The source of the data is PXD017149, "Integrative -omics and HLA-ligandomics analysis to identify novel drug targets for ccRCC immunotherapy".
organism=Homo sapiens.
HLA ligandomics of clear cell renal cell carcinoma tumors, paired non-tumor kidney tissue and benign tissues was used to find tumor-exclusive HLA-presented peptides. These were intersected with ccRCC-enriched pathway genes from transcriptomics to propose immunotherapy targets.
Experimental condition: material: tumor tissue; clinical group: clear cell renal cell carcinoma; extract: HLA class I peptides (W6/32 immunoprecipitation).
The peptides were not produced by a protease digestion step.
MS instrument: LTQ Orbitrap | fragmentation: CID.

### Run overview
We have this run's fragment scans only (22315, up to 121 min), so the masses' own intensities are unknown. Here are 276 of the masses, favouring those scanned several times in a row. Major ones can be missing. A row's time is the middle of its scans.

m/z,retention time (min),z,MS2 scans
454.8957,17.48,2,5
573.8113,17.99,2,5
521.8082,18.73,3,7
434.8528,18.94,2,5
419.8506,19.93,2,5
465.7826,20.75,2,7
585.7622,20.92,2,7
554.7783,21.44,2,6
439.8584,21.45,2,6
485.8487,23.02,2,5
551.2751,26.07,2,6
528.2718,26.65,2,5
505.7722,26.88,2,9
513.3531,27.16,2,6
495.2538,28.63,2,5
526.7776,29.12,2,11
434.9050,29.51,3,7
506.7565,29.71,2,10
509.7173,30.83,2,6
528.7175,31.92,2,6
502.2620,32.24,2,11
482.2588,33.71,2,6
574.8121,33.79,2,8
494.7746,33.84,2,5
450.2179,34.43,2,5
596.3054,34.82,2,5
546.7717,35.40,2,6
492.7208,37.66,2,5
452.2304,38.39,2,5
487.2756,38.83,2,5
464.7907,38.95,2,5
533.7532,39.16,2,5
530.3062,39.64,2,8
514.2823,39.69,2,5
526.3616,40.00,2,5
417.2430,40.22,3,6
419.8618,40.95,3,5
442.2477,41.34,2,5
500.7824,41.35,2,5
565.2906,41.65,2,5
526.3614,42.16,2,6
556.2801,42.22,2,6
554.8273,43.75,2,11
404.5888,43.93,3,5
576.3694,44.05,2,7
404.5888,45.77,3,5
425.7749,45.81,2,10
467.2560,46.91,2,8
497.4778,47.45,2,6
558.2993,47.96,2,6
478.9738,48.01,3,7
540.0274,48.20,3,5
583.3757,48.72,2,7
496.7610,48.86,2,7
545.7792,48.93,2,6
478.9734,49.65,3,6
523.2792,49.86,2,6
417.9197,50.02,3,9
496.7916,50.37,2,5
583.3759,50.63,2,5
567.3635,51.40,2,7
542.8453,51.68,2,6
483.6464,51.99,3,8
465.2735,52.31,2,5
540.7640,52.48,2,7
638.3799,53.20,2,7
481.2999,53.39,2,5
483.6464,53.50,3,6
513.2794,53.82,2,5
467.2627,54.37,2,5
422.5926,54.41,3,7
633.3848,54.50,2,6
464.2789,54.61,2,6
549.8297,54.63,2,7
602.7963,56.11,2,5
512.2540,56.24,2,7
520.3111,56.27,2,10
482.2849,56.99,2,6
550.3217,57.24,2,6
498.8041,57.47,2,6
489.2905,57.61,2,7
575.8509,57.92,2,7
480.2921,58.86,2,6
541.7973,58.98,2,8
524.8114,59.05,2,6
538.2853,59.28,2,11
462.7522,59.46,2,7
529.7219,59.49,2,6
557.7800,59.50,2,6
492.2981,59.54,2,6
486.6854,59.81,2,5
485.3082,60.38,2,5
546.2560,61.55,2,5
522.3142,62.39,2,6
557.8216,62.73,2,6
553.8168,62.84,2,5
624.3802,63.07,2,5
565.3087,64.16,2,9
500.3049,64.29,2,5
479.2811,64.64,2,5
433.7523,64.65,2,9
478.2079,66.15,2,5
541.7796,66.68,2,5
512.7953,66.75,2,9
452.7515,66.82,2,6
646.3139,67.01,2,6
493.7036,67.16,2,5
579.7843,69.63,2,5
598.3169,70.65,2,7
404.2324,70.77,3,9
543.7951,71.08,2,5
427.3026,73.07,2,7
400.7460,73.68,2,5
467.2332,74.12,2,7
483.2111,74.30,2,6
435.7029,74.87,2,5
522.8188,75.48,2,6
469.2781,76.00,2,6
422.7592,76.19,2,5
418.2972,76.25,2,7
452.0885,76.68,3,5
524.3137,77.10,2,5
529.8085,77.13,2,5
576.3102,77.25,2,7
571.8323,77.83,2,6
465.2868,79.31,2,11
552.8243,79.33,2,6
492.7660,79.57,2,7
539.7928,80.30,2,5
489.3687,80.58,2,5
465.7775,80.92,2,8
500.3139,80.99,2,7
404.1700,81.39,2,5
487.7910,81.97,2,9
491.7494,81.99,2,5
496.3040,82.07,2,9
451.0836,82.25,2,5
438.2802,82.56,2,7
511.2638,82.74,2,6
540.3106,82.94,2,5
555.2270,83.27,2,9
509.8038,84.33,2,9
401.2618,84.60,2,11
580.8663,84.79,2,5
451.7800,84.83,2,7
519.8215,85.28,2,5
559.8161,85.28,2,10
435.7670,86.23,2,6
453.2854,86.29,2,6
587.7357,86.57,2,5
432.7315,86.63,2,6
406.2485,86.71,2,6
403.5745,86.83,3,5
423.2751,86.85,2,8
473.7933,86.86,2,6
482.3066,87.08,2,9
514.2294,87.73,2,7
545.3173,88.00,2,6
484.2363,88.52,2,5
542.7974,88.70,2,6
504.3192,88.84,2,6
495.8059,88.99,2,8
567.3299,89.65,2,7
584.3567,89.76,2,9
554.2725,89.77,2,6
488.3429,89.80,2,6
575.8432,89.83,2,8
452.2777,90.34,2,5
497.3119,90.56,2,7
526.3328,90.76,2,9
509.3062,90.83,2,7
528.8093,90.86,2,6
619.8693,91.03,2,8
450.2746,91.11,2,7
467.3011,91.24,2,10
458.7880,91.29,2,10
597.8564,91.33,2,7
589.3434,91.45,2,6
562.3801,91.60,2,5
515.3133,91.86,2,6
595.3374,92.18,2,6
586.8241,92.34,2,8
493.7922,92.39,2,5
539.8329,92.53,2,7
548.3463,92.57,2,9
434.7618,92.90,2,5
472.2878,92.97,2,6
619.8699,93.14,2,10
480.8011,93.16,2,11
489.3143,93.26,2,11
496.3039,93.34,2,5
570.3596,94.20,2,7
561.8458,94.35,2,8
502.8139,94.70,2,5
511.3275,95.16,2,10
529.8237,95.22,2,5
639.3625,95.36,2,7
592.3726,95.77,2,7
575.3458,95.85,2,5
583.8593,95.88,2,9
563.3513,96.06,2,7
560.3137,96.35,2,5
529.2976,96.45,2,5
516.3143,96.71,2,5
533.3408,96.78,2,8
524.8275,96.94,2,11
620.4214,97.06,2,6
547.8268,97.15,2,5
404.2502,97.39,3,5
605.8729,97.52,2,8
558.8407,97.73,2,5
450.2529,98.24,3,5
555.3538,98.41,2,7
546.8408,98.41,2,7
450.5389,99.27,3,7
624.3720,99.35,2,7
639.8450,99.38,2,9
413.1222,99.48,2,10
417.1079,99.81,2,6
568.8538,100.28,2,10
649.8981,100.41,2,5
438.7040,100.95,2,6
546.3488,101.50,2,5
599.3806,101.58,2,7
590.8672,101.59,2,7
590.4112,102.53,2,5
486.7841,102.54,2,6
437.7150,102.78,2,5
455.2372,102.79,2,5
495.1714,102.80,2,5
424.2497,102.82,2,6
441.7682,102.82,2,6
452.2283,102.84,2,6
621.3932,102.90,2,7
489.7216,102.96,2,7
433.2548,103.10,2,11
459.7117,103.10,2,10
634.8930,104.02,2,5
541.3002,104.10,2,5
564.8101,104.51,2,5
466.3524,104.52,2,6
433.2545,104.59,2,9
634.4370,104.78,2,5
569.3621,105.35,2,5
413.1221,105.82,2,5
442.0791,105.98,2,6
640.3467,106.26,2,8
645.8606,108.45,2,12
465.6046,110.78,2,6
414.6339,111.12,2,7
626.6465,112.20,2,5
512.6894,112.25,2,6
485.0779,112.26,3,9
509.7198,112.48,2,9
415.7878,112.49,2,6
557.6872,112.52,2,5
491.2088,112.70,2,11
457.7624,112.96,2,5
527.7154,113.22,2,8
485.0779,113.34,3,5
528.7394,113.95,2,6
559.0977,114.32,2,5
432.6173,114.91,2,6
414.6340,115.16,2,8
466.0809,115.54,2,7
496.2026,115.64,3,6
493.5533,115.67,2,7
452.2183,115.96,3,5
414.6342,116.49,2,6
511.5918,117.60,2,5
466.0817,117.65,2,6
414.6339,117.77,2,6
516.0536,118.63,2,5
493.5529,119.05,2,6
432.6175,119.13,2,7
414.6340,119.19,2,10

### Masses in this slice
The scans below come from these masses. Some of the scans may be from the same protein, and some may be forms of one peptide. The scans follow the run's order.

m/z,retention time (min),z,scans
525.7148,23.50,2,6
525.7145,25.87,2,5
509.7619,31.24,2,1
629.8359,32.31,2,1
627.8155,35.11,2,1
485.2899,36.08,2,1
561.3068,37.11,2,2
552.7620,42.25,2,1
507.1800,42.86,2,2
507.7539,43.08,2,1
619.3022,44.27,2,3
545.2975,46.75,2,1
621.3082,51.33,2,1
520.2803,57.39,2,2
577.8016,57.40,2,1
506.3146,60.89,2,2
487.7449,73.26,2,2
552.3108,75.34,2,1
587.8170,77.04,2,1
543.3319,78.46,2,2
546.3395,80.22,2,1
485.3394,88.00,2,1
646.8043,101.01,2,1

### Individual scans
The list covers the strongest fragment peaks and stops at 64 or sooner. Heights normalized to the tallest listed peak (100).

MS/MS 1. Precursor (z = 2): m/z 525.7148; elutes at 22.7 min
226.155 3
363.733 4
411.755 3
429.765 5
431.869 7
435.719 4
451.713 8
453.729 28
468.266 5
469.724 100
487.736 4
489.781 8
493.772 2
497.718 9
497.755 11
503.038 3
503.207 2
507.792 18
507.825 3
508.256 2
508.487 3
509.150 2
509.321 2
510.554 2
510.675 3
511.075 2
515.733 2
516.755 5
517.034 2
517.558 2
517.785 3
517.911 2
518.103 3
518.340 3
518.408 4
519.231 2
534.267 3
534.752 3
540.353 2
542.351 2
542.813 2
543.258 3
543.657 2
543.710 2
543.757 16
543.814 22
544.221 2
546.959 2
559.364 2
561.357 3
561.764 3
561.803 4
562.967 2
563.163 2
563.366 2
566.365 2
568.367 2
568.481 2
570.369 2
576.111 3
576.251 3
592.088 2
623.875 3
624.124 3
Fragment ions: nothing assigned
Proposed sequence: unidentified

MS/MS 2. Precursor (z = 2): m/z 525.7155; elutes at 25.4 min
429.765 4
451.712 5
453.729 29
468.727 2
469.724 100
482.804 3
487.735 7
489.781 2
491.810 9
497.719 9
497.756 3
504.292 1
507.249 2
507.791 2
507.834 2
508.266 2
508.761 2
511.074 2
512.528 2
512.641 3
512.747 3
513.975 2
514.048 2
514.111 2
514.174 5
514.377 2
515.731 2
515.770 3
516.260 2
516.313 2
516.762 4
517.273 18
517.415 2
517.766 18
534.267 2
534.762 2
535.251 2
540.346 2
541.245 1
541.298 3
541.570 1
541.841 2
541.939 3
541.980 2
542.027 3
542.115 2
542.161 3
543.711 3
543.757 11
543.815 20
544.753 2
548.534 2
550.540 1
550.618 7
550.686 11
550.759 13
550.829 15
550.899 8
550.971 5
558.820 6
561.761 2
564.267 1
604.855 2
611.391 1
Fragment ions: nothing assigned
Proposed sequence: unidentified

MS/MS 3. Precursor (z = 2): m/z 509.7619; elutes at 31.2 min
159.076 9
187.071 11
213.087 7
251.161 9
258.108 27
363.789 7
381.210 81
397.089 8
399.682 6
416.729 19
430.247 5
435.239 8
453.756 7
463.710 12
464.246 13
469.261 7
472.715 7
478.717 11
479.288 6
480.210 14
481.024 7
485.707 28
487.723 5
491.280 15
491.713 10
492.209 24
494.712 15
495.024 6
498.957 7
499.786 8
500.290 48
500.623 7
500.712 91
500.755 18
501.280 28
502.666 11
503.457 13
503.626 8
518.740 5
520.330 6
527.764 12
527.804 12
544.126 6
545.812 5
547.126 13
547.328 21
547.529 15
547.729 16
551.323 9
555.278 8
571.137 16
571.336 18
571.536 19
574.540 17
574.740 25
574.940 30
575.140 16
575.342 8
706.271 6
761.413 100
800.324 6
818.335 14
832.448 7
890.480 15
Fragment ions: y4 = 464.246, y7 +PSL = 761.413, y7^2 = 381.210, b2 +EQ = 258.108, b5 +PSL = 555.278, p-18^2 = 500.755
Proposed sequence: EQPSLTTSR, 0.60

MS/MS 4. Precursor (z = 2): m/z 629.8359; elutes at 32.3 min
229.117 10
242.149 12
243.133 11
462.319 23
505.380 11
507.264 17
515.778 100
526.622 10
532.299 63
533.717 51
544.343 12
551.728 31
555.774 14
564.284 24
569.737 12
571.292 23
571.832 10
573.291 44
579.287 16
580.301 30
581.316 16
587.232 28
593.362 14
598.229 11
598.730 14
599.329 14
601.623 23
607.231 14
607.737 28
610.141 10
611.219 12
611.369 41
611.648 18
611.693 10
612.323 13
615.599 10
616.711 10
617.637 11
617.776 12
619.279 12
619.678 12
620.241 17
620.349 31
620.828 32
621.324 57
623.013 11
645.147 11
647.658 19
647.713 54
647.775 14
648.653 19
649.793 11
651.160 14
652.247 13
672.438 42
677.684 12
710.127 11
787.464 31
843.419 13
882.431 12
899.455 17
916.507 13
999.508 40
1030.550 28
Fragment ions: y5 = 544.343, y6 +K = 672.438, y7 +D = 787.464, y8 +E = 916.507, y9 +N = 1030.550, y9^2 = 515.778, y10^2 +E = 580.301, b2 +VE = 229.117, b5 +NED = 587.232, b7 +KK = 843.419, b9 +GV = 999.508, b10^2 +Q = 564.284, y2-18 = 242.149, y2-17 = 243.133, y9-17^2 = 507.264, y10-18^2 = 571.292, b8-18 = 882.431, b10-17^2 = 555.774, p-18^2 = 620.828, p-17^2 = 621.324
Proposed sequence: VENEDKKGVQL, 0.99

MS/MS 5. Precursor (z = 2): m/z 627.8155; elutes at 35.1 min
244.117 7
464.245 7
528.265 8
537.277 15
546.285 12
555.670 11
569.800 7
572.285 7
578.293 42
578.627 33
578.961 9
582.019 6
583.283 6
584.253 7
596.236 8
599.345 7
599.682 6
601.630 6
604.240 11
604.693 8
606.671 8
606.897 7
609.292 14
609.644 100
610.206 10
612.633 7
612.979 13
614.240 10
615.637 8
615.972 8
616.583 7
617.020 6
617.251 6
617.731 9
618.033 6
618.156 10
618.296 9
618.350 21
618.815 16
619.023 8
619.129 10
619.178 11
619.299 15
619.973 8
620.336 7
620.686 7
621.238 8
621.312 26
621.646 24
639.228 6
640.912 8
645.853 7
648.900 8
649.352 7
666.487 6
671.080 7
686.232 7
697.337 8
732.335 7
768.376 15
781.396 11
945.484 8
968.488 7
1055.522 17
Fragment ions: y4 = 584.253, y5 +L = 697.337, y6 +A = 768.376, y8 +SI = 968.488, y9 +S = 1055.522, y9^2 = 528.265, b9 = 945.484, b10^2 +Q = 537.277, y10-18^2 = 583.283, b9-18^2 = 464.245, p-17^2 = 619.299
Proposed sequence: AQSSIALHHQY, 0.99

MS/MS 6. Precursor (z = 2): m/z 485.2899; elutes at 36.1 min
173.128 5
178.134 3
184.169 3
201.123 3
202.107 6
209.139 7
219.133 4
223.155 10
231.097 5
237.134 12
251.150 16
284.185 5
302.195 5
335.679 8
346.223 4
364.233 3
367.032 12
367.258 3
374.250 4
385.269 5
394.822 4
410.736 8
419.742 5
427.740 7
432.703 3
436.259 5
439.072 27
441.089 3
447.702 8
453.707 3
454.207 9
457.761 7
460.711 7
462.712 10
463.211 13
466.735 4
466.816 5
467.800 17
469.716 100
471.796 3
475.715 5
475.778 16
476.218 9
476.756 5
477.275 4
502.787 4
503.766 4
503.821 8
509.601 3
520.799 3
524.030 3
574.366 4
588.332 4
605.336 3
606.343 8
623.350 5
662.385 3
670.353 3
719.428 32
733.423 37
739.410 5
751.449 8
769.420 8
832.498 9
Fragment ions: y2 +SL = 219.133, y6 = 606.343, y7 +I = 719.428, b2 +HI = 251.150, b3 +I = 364.233, b6 +ATS = 623.350, b7 +K = 751.449, b8^2 +S = 419.742, y2-18 = 201.123, y6-18 = 588.332, b3-18 = 346.223, b6-18 = 605.336, b8-18^2 = 410.736, a2 = 223.155
Proposed sequence: HIIATSKSL, 0.99

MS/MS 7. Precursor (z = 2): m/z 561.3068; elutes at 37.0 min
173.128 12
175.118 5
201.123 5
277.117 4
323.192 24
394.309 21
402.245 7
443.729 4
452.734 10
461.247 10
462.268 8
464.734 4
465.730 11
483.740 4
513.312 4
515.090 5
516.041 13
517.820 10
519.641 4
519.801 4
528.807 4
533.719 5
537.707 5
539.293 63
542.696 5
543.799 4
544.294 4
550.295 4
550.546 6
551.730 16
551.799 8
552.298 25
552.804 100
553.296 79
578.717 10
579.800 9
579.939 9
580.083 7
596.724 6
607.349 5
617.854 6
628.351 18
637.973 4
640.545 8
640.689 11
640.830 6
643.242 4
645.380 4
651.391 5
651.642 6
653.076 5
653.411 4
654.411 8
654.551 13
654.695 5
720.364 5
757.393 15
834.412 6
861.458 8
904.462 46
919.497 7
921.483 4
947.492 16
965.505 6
Fragment ions: y1 +R = 175.118, y3 +NL = 402.245, y5 +SR = 645.380, y5^2 = 323.192, y7 +FE = 921.483, y7^2 = 461.247, b2 +TV = 201.123, b6 = 720.364, b7 +N = 834.412, b8 +L = 947.492, y5-17 = 628.351, y6-17 = 757.393, y7-17 = 904.462, y7-17^2 = 452.734, a2 = 173.128, a8 = 919.497, p-18^2 = 552.298, int. FE = 277.117
Proposed sequence: TVFESRNLR, 0.99

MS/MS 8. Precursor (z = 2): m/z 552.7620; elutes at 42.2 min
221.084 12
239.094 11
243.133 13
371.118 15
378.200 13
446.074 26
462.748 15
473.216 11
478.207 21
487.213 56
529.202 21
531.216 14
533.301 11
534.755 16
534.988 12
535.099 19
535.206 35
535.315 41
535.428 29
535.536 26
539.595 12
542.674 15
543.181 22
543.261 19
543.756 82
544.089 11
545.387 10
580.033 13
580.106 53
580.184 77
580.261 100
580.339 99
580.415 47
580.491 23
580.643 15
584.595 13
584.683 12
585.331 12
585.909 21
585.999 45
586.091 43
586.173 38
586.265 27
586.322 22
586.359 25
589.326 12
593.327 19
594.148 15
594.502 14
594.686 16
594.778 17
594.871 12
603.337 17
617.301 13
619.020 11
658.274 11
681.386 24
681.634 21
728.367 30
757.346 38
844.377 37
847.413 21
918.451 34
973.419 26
Fragment ions: y7 = 847.413, y8 +A = 918.451, b6 = 658.274, b7 +V = 757.346, b8 +S = 844.377, b9 +E = 973.419, b9^2 = 487.213, y2-18 = 243.133, y5-18 = 585.331, y5-17 = 586.322, b9-18^2 = 478.207, p-18^2 = 543.756
Proposed sequence: GEADERVSEL, 0.80; alternatively GEADREVSEI, 0.20
Another sequence also explains some of the peaks.

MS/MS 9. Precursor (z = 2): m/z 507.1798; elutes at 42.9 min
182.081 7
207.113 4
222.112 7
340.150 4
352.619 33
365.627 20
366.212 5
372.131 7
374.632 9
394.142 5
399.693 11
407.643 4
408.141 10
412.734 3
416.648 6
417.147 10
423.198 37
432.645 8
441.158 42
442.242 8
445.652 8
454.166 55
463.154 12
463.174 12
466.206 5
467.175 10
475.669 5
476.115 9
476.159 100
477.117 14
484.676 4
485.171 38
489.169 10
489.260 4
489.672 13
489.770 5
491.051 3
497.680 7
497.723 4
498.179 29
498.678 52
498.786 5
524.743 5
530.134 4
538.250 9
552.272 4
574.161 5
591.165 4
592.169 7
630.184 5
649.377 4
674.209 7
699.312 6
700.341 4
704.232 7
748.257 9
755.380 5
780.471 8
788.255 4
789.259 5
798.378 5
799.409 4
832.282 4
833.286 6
Fragment ions: y1 +Y = 182.081, y3 +GT = 340.150, b6 = 674.209, b8 +GT = 832.282, p-18^2 = 498.179
Proposed sequence: PECNDDGTY, 0.70

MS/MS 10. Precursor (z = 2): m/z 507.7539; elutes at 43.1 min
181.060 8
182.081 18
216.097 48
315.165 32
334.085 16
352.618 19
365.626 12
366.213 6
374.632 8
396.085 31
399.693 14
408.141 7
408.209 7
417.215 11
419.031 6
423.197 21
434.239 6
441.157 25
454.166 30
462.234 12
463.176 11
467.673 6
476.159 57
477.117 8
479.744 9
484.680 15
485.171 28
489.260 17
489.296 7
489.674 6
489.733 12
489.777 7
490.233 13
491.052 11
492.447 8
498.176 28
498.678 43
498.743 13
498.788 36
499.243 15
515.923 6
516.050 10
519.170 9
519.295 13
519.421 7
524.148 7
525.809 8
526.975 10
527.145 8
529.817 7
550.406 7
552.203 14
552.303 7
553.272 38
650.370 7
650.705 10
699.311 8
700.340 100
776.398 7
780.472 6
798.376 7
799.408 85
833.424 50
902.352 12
Fragment ions: y1 +Y = 182.081, y5 = 553.272, y6 +F = 700.340, y7 +V = 799.408, b2 +SQ = 216.097, b3 +V = 315.165, b4 +F = 462.234, b8 = 833.424, b8^2 = 417.215, b8-18^2 = 408.209, a4 = 434.239, p-18^2 = 498.743, p-17^2 = 499.243
Proposed sequence: SQVFGRSAY, 0.99

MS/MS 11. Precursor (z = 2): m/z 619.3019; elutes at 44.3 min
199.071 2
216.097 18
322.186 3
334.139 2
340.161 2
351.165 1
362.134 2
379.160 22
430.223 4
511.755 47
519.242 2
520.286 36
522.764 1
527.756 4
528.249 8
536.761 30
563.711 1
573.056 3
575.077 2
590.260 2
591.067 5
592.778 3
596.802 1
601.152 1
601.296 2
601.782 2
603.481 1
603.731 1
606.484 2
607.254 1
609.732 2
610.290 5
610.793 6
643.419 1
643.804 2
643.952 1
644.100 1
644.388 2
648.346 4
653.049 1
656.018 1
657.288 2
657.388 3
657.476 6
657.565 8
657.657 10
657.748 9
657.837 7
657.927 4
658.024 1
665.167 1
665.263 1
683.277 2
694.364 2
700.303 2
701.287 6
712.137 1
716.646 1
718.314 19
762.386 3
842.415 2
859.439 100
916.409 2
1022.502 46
Fragment ions: y2 +RF = 322.186, y4 +PT = 520.286, y5 +Q = 648.346, y6 +N = 762.386, y7 +P = 859.439, y7^2 = 430.223, y8 +Y = 1022.502, y8^2 = 511.755, b2 +SQ = 216.097, b3 +Y = 379.160, b5 +PN = 590.260, b6 +Q = 718.314, b8 +PT = 916.409, b9^2 +R = 536.761, y7-17 = 842.415, b2-17 = 199.071, b3-17 = 362.134, b6-18 = 700.303, b6-17 = 701.287, b9-18^2 = 527.756, b9-17^2 = 528.249, a3 = 351.165, p-18^2 = 610.290, p-17^2 = 610.793, int. PNQ = 340.161, int. PNQPTR = 694.364
Proposed sequence: SQYPNQPTRF, 0.99

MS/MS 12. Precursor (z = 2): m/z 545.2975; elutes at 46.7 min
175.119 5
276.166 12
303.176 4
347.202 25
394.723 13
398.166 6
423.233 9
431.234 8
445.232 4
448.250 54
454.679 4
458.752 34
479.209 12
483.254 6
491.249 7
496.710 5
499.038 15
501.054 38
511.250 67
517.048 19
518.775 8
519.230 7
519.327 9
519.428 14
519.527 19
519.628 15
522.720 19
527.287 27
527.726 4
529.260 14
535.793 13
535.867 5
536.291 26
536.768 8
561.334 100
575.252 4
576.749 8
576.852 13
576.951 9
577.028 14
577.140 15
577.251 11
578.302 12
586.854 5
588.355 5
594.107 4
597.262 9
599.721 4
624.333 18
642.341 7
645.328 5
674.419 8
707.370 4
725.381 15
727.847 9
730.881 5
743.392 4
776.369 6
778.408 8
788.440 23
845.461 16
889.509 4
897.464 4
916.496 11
Fragment ions: y1 +R = 175.119, y2 +T = 276.166, y3 +A = 347.202, y4 +T = 448.250, y5 +L = 561.334, y6 +I = 674.419, y8 +TN = 889.509, b5 = 529.260, b6 +L = 642.341, b7 +T = 743.392, b4-18 = 398.166, b5-18 = 511.250, b6-18 = 624.333, b7-18 = 725.381, b9-18 = 897.464, p-18^2 = 536.291
Proposed sequence: EATNILTATR, 0.99
Further peaks fit a co-eluting peptide: TAAGPLFQQR (2+, m/z 544.80): y2 = 303.176, y3 = 431.234, y4 = 578.302, y6 = 788.440, y7 = 845.461, y8 = 916.496

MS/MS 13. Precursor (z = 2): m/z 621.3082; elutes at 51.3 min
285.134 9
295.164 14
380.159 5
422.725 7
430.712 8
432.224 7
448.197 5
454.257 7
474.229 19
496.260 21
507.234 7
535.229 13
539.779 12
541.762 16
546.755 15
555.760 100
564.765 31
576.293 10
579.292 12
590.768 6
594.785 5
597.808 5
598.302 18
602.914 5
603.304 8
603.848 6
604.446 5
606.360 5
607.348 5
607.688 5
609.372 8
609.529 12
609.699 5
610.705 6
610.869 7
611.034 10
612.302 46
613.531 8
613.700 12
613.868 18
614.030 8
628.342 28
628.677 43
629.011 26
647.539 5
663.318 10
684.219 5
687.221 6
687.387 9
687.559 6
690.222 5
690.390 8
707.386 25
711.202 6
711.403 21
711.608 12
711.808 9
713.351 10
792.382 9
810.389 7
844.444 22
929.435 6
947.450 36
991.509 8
Fragment ions: y2 +YL = 295.164, y3 +H = 432.224, y4 +F = 579.292, y5 +K = 707.386, y6 +H = 844.444, y6^2 = 422.725, y7 +F = 991.509, y7^2 = 496.260, y8^2 +S = 539.779, b4 = 535.229, b5 +K = 663.318, b6 +F = 810.389, b7 +H = 947.450, b7^2 = 474.229, b8^2 +Y = 555.760, b3-18 = 380.159, b6-18 = 792.382, b7-18 = 929.435, b8-18^2 = 546.755, a4 = 507.234, p-18^2 = 612.302, int. FH = 285.134, int. FHY = 448.197, int. KFHY = 576.293
Proposed sequence: YSFHKFHYL, 0.99

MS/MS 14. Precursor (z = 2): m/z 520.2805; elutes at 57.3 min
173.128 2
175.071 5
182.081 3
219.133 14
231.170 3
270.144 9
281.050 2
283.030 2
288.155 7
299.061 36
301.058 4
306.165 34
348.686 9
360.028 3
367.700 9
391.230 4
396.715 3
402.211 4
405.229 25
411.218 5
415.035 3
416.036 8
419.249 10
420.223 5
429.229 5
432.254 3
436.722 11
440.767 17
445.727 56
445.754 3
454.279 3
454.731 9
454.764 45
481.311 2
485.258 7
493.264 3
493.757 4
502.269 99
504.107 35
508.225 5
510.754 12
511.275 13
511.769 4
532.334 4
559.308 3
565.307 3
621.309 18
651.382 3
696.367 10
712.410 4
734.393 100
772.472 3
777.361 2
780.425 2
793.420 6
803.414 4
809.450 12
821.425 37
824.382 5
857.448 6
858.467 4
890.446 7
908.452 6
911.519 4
Fragment ions: y2 +SL = 219.133, y3 +S = 306.165, y4 +L = 419.249, y5 +L = 532.334, b4 = 508.225, b5 +L = 621.309, b6 +L = 734.393, b6^2 = 367.700, b7 +S = 821.425, b7^2 = 411.218, b8 +S = 908.452, b8^2 = 454.731, y3-18 = 288.155, b7-18 = 803.414, b7-18^2 = 402.211, b8-18 = 890.446, b8-18^2 = 445.727, p-18^2 = 511.275, p-17^2 = 511.769, int. SS = 175.071
Proposed sequence: HQNQLLSSL, 0.99
Further peaks fit a co-eluting peptide: KESTLHLVL (2+, m/z 520.31): y2 = 231.170, y4 = 481.311, b5 = 559.308, b6 = 696.367, b7 = 809.450, y8 = 911.519

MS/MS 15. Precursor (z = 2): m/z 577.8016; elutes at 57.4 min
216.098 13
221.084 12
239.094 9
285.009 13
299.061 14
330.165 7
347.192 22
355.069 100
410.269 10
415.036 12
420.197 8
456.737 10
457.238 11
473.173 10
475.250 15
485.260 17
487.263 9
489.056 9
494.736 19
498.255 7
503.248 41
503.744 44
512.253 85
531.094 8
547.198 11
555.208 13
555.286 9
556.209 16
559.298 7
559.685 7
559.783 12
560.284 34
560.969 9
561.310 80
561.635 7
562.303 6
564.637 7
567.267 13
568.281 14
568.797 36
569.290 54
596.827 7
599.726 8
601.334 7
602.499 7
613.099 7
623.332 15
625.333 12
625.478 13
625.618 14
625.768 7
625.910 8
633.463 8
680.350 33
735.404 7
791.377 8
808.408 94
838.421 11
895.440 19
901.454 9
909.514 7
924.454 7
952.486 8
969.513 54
Fragment ions: y3 +SQL = 347.192, y4 +Q = 475.250, y6 +FL = 735.404, y8 +PH = 969.513, y8^2 = 485.260, b4 = 420.197, b5 +F = 567.267, b6 +L = 680.350, b7 +Q = 808.408, b8 +S = 895.440, b9^2 +Q = 512.253, y3-17 = 330.165, y4-18 = 457.238, y8-17 = 952.486, b7-17 = 791.377, b9-18^2 = 503.248, b9-17^2 = 503.744, p-18^2 = 568.797, p-17^2 = 569.290, int. QS = 216.098, int. PHFLQ = 623.332
Proposed sequence: GQPHFLQSQL, 0.99

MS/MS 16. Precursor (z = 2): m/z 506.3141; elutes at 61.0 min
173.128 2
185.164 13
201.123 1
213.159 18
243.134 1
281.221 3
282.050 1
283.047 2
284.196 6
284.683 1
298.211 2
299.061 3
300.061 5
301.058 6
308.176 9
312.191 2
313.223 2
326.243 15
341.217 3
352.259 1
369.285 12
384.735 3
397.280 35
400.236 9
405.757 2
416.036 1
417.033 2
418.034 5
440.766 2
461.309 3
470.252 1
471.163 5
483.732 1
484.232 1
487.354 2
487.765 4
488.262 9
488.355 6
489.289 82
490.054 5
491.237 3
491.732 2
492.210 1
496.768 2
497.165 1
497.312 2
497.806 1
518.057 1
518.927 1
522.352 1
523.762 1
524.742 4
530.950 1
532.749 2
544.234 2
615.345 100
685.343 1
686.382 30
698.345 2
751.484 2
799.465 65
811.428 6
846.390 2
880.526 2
Fragment ions: y5 = 615.345, y5^2 = 308.176, y6 +A = 686.382, y7 +L = 799.465, y7^2 = 400.236, b2 +LV = 213.159, b3 +L = 326.243, b4 +A = 397.280, b7 +PTR = 751.484, b8 +E = 880.526, b8^2 = 440.766, y2-18 = 243.134, a2 = 185.164, a4 = 369.285, p-18^2 = 497.312, int. VLA = 284.196
Proposed sequence: LVLAPTREL, 0.99

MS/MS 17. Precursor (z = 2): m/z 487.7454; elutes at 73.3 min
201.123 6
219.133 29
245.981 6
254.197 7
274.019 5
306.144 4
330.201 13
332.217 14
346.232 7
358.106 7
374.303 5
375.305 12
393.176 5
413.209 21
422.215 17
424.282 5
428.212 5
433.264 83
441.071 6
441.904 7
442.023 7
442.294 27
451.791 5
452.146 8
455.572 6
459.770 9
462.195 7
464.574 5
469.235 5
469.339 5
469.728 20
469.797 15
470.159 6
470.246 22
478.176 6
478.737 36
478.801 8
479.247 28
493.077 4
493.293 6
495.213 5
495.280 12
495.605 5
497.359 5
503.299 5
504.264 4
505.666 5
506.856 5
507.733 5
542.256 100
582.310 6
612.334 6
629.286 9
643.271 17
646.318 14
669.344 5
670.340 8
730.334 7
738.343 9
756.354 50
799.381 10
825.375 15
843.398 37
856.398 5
Fragment ions: y2 +SL = 219.133, y3 +L = 332.217, y4 +Y = 495.280, y5 +S = 582.310, y6 +S = 669.344, b3 +YAA = 306.144, b4 +S = 393.176, b6 +SY = 643.271, b7 +L = 756.354, y2-18 = 201.123, b5-18 = 462.195, b7-18 = 738.343, b8-18 = 825.375, p-18^2 = 478.737
Proposed sequence: YAASSYLSL, 0.99

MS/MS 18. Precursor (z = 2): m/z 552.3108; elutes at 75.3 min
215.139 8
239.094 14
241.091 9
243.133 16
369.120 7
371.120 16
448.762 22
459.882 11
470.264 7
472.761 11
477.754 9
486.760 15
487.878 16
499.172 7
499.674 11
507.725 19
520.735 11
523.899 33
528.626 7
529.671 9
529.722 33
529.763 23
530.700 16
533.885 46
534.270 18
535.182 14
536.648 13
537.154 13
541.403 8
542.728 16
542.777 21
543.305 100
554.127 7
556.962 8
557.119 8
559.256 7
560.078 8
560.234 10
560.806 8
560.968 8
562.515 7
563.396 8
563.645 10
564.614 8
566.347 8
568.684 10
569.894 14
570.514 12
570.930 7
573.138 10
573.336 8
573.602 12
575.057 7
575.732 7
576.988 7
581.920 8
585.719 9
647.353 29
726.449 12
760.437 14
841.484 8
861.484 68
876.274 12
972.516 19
Fragment ions: y4 = 534.270, y5 +I = 647.353, y6 +L = 760.437, y7 +T = 861.484, b2 +IE = 243.133, b6 = 726.449, b7 +D = 841.484, b8 +M = 972.516, b8^2 = 486.760, b8-18^2 = 477.754, a2 = 215.139, p-18^2 = 543.305
Proposed sequence: IETLIRDML, 0.98

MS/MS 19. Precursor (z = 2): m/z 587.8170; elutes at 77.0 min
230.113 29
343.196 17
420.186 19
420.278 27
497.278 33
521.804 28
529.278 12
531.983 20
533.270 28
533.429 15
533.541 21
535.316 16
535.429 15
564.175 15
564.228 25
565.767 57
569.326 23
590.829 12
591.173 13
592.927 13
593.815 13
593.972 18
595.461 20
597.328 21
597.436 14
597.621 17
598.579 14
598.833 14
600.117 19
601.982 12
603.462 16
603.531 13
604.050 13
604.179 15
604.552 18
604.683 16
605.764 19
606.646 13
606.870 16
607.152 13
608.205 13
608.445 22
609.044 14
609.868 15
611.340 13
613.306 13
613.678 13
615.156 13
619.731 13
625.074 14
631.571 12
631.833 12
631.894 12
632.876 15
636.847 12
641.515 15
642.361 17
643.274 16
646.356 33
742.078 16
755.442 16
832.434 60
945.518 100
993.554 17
Fragment ions: y3 +THY = 420.186, y4 +I = 533.270, y5 +L = 646.356, y6 +W = 832.434, y7 +L = 945.518, b2 +TQ = 230.113, b3 +L = 343.196, b4 +W = 529.278, b5 +L = 642.361, b6 +I = 755.442, b8 +TH = 993.554, b8^2 = 497.278
Proposed sequence: TQLWLITHY, 0.99

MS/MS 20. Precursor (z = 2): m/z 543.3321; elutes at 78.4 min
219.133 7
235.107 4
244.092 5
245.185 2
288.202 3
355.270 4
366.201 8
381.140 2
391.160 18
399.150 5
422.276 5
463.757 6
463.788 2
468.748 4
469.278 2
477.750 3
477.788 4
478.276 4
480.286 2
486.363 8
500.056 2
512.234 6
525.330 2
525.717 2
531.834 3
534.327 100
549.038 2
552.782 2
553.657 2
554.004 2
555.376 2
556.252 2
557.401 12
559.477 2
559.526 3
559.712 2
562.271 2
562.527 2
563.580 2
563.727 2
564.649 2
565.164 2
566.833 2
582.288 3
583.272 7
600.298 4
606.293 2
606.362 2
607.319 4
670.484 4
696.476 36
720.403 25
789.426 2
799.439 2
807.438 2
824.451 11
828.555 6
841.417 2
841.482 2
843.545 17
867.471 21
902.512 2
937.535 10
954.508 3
Fragment ions: y2 +LL = 245.185, y4 +KL = 486.363, y5 +A = 557.401, y6 +L = 670.484, y8 +SA = 828.555, b6 = 600.298, b8 +KL = 841.482, b9^2 +L = 477.788, b4-17 = 399.150, b5-17 = 512.234, b6-18 = 582.288, b6-17 = 583.272, b8-17 = 824.451, b9-17 = 937.535, p-18^2 = 534.327, int. KLL = 355.270
Proposed sequence: QESALAKLLL, 0.99

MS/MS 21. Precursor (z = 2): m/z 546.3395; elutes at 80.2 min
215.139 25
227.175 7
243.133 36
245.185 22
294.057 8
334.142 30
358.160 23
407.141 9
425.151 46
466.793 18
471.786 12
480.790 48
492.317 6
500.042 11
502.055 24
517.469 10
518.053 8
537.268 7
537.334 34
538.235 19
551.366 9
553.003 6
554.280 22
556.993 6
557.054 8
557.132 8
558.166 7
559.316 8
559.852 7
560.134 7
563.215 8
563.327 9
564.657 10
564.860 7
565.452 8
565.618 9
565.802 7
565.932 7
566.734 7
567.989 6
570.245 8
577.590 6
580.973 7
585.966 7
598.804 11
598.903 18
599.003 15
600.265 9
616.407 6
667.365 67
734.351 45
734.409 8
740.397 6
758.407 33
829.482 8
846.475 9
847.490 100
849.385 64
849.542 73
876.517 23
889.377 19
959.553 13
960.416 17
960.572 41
Fragment ions: y2 +LL = 245.185, y7 = 849.542, b2 +IE = 243.133, b6 = 734.409, b7 +I = 847.490, b8 +L = 960.572, b8^2 = 480.790, y2-18 = 227.175, b7-18 = 829.482, b8-18^2 = 471.786, a2 = 215.139, p-18^2 = 537.334
Proposed sequence: IESKYLILL, 0.98

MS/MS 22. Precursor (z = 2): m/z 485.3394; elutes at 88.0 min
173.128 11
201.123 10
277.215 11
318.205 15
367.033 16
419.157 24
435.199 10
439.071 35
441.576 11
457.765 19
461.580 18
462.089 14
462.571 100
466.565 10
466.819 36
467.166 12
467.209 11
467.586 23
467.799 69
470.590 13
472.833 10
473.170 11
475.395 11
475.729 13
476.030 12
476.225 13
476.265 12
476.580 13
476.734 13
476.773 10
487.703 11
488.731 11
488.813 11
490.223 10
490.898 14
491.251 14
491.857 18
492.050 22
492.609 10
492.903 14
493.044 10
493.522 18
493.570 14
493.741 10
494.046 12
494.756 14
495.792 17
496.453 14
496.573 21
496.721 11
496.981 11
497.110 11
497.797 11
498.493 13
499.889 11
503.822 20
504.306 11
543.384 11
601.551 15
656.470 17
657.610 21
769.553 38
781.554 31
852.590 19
Fragment ions: y5 = 543.384, y6 +L = 656.470, y7 +L = 769.553, b2 +SL = 201.123, b7 = 781.554, b8 +A = 852.590, a2 = 173.128
Proposed sequence: SLLLKLIAV, 0.90

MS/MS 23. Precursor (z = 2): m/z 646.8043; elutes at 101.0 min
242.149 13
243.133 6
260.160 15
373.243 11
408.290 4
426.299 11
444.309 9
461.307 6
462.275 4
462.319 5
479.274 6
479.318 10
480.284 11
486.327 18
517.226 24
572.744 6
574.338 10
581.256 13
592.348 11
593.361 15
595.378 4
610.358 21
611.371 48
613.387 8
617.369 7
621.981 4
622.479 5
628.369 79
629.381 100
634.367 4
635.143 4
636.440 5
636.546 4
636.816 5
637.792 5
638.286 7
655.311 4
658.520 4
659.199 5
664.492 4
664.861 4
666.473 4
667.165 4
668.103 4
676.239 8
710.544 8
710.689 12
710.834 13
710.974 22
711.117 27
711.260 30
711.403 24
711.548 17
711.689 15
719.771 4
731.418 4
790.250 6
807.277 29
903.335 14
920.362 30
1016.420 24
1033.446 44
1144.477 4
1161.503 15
Fragment ions: y2 +QI = 260.160, y3 +I = 373.243, y4 +L = 486.327, y5 +M = 617.369, b5 = 676.239, b6 +M = 807.277, b7 +L = 920.362, b8 +I = 1033.446, b9 +Q = 1161.503, y2-18 = 242.149, y2-17 = 243.133, b6-17 = 790.250, b7-17 = 903.335, b8-17 = 1016.420, b9-17 = 1144.477, p-18^2 = 637.792, p-17^2 = 638.286
Proposed sequence: WEMDNMLIQI, 0.99

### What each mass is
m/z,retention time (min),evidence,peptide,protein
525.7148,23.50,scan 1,no label,-
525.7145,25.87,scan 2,no label,-
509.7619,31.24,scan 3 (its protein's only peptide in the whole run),EQPSLTTSR (uncertain),"KCND3, if the peptide is right (rests on one peptide)"
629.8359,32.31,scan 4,VENEDKKGVQL,ARCN1
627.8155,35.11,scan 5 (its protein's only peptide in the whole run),AQSSIALHHQY,GON4L (or a close relative) (rests on one peptide)
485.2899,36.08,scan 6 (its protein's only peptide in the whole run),HIIATSKSL,HBP1 (rests on one peptide)
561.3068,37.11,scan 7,TVFESRNLR,FAM174C
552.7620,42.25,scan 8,GEADERVSEL (uncertain),"MRFAP1L1, if the peptide is right"
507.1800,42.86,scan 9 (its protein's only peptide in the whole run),PECNDDGTY (uncertain),"SMOC2, if the peptide is right (rests on one peptide)"
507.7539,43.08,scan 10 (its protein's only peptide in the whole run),SQVFGRSAY,NEFL (rests on one peptide)
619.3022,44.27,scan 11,SQYPNQPTRF,NR2F2
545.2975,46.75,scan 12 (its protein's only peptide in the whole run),EATNILTATR,ACAP2 (rests on one peptide)
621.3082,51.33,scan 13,YSFHKFHYL,HLA-DPA1
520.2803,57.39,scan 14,HQNQLLSSL,ZFP36L1
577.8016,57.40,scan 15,GQPHFLQSQL,CSPG4
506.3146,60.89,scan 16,LVLAPTREL,EIF4A1 (or a close relative)
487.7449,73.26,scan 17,YAASSYLSL,Immunoglobulin lambda-1 light chain (P0DOX8) (or a close relative)
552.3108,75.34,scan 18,IETLIRDML,NR2F2 (or a close relative)
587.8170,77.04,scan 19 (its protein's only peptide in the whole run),TQLWLITHY,ACVR1 (or a close relative) (rests on one peptide)
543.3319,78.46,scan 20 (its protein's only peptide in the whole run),QESALAKLLL,TMEM176A (rests on one peptide)
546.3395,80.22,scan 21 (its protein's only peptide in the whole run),IESKYLILL,TBC1D2B (rests on one peptide)
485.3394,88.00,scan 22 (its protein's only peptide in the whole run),SLLLKLIAV,MPPE1 (rests on one peptide)
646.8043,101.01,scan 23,WEMDNMLIQI,MRFAP1L1 (or a close relative)

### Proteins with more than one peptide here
- Scans 11 and 18: 2 peptides of COUP transcription factor 2 (NR2F2, P24468). These scans cover residues 351-360 and 392-400 of its 414 residues. 1 of the peptides could also come from a close relative.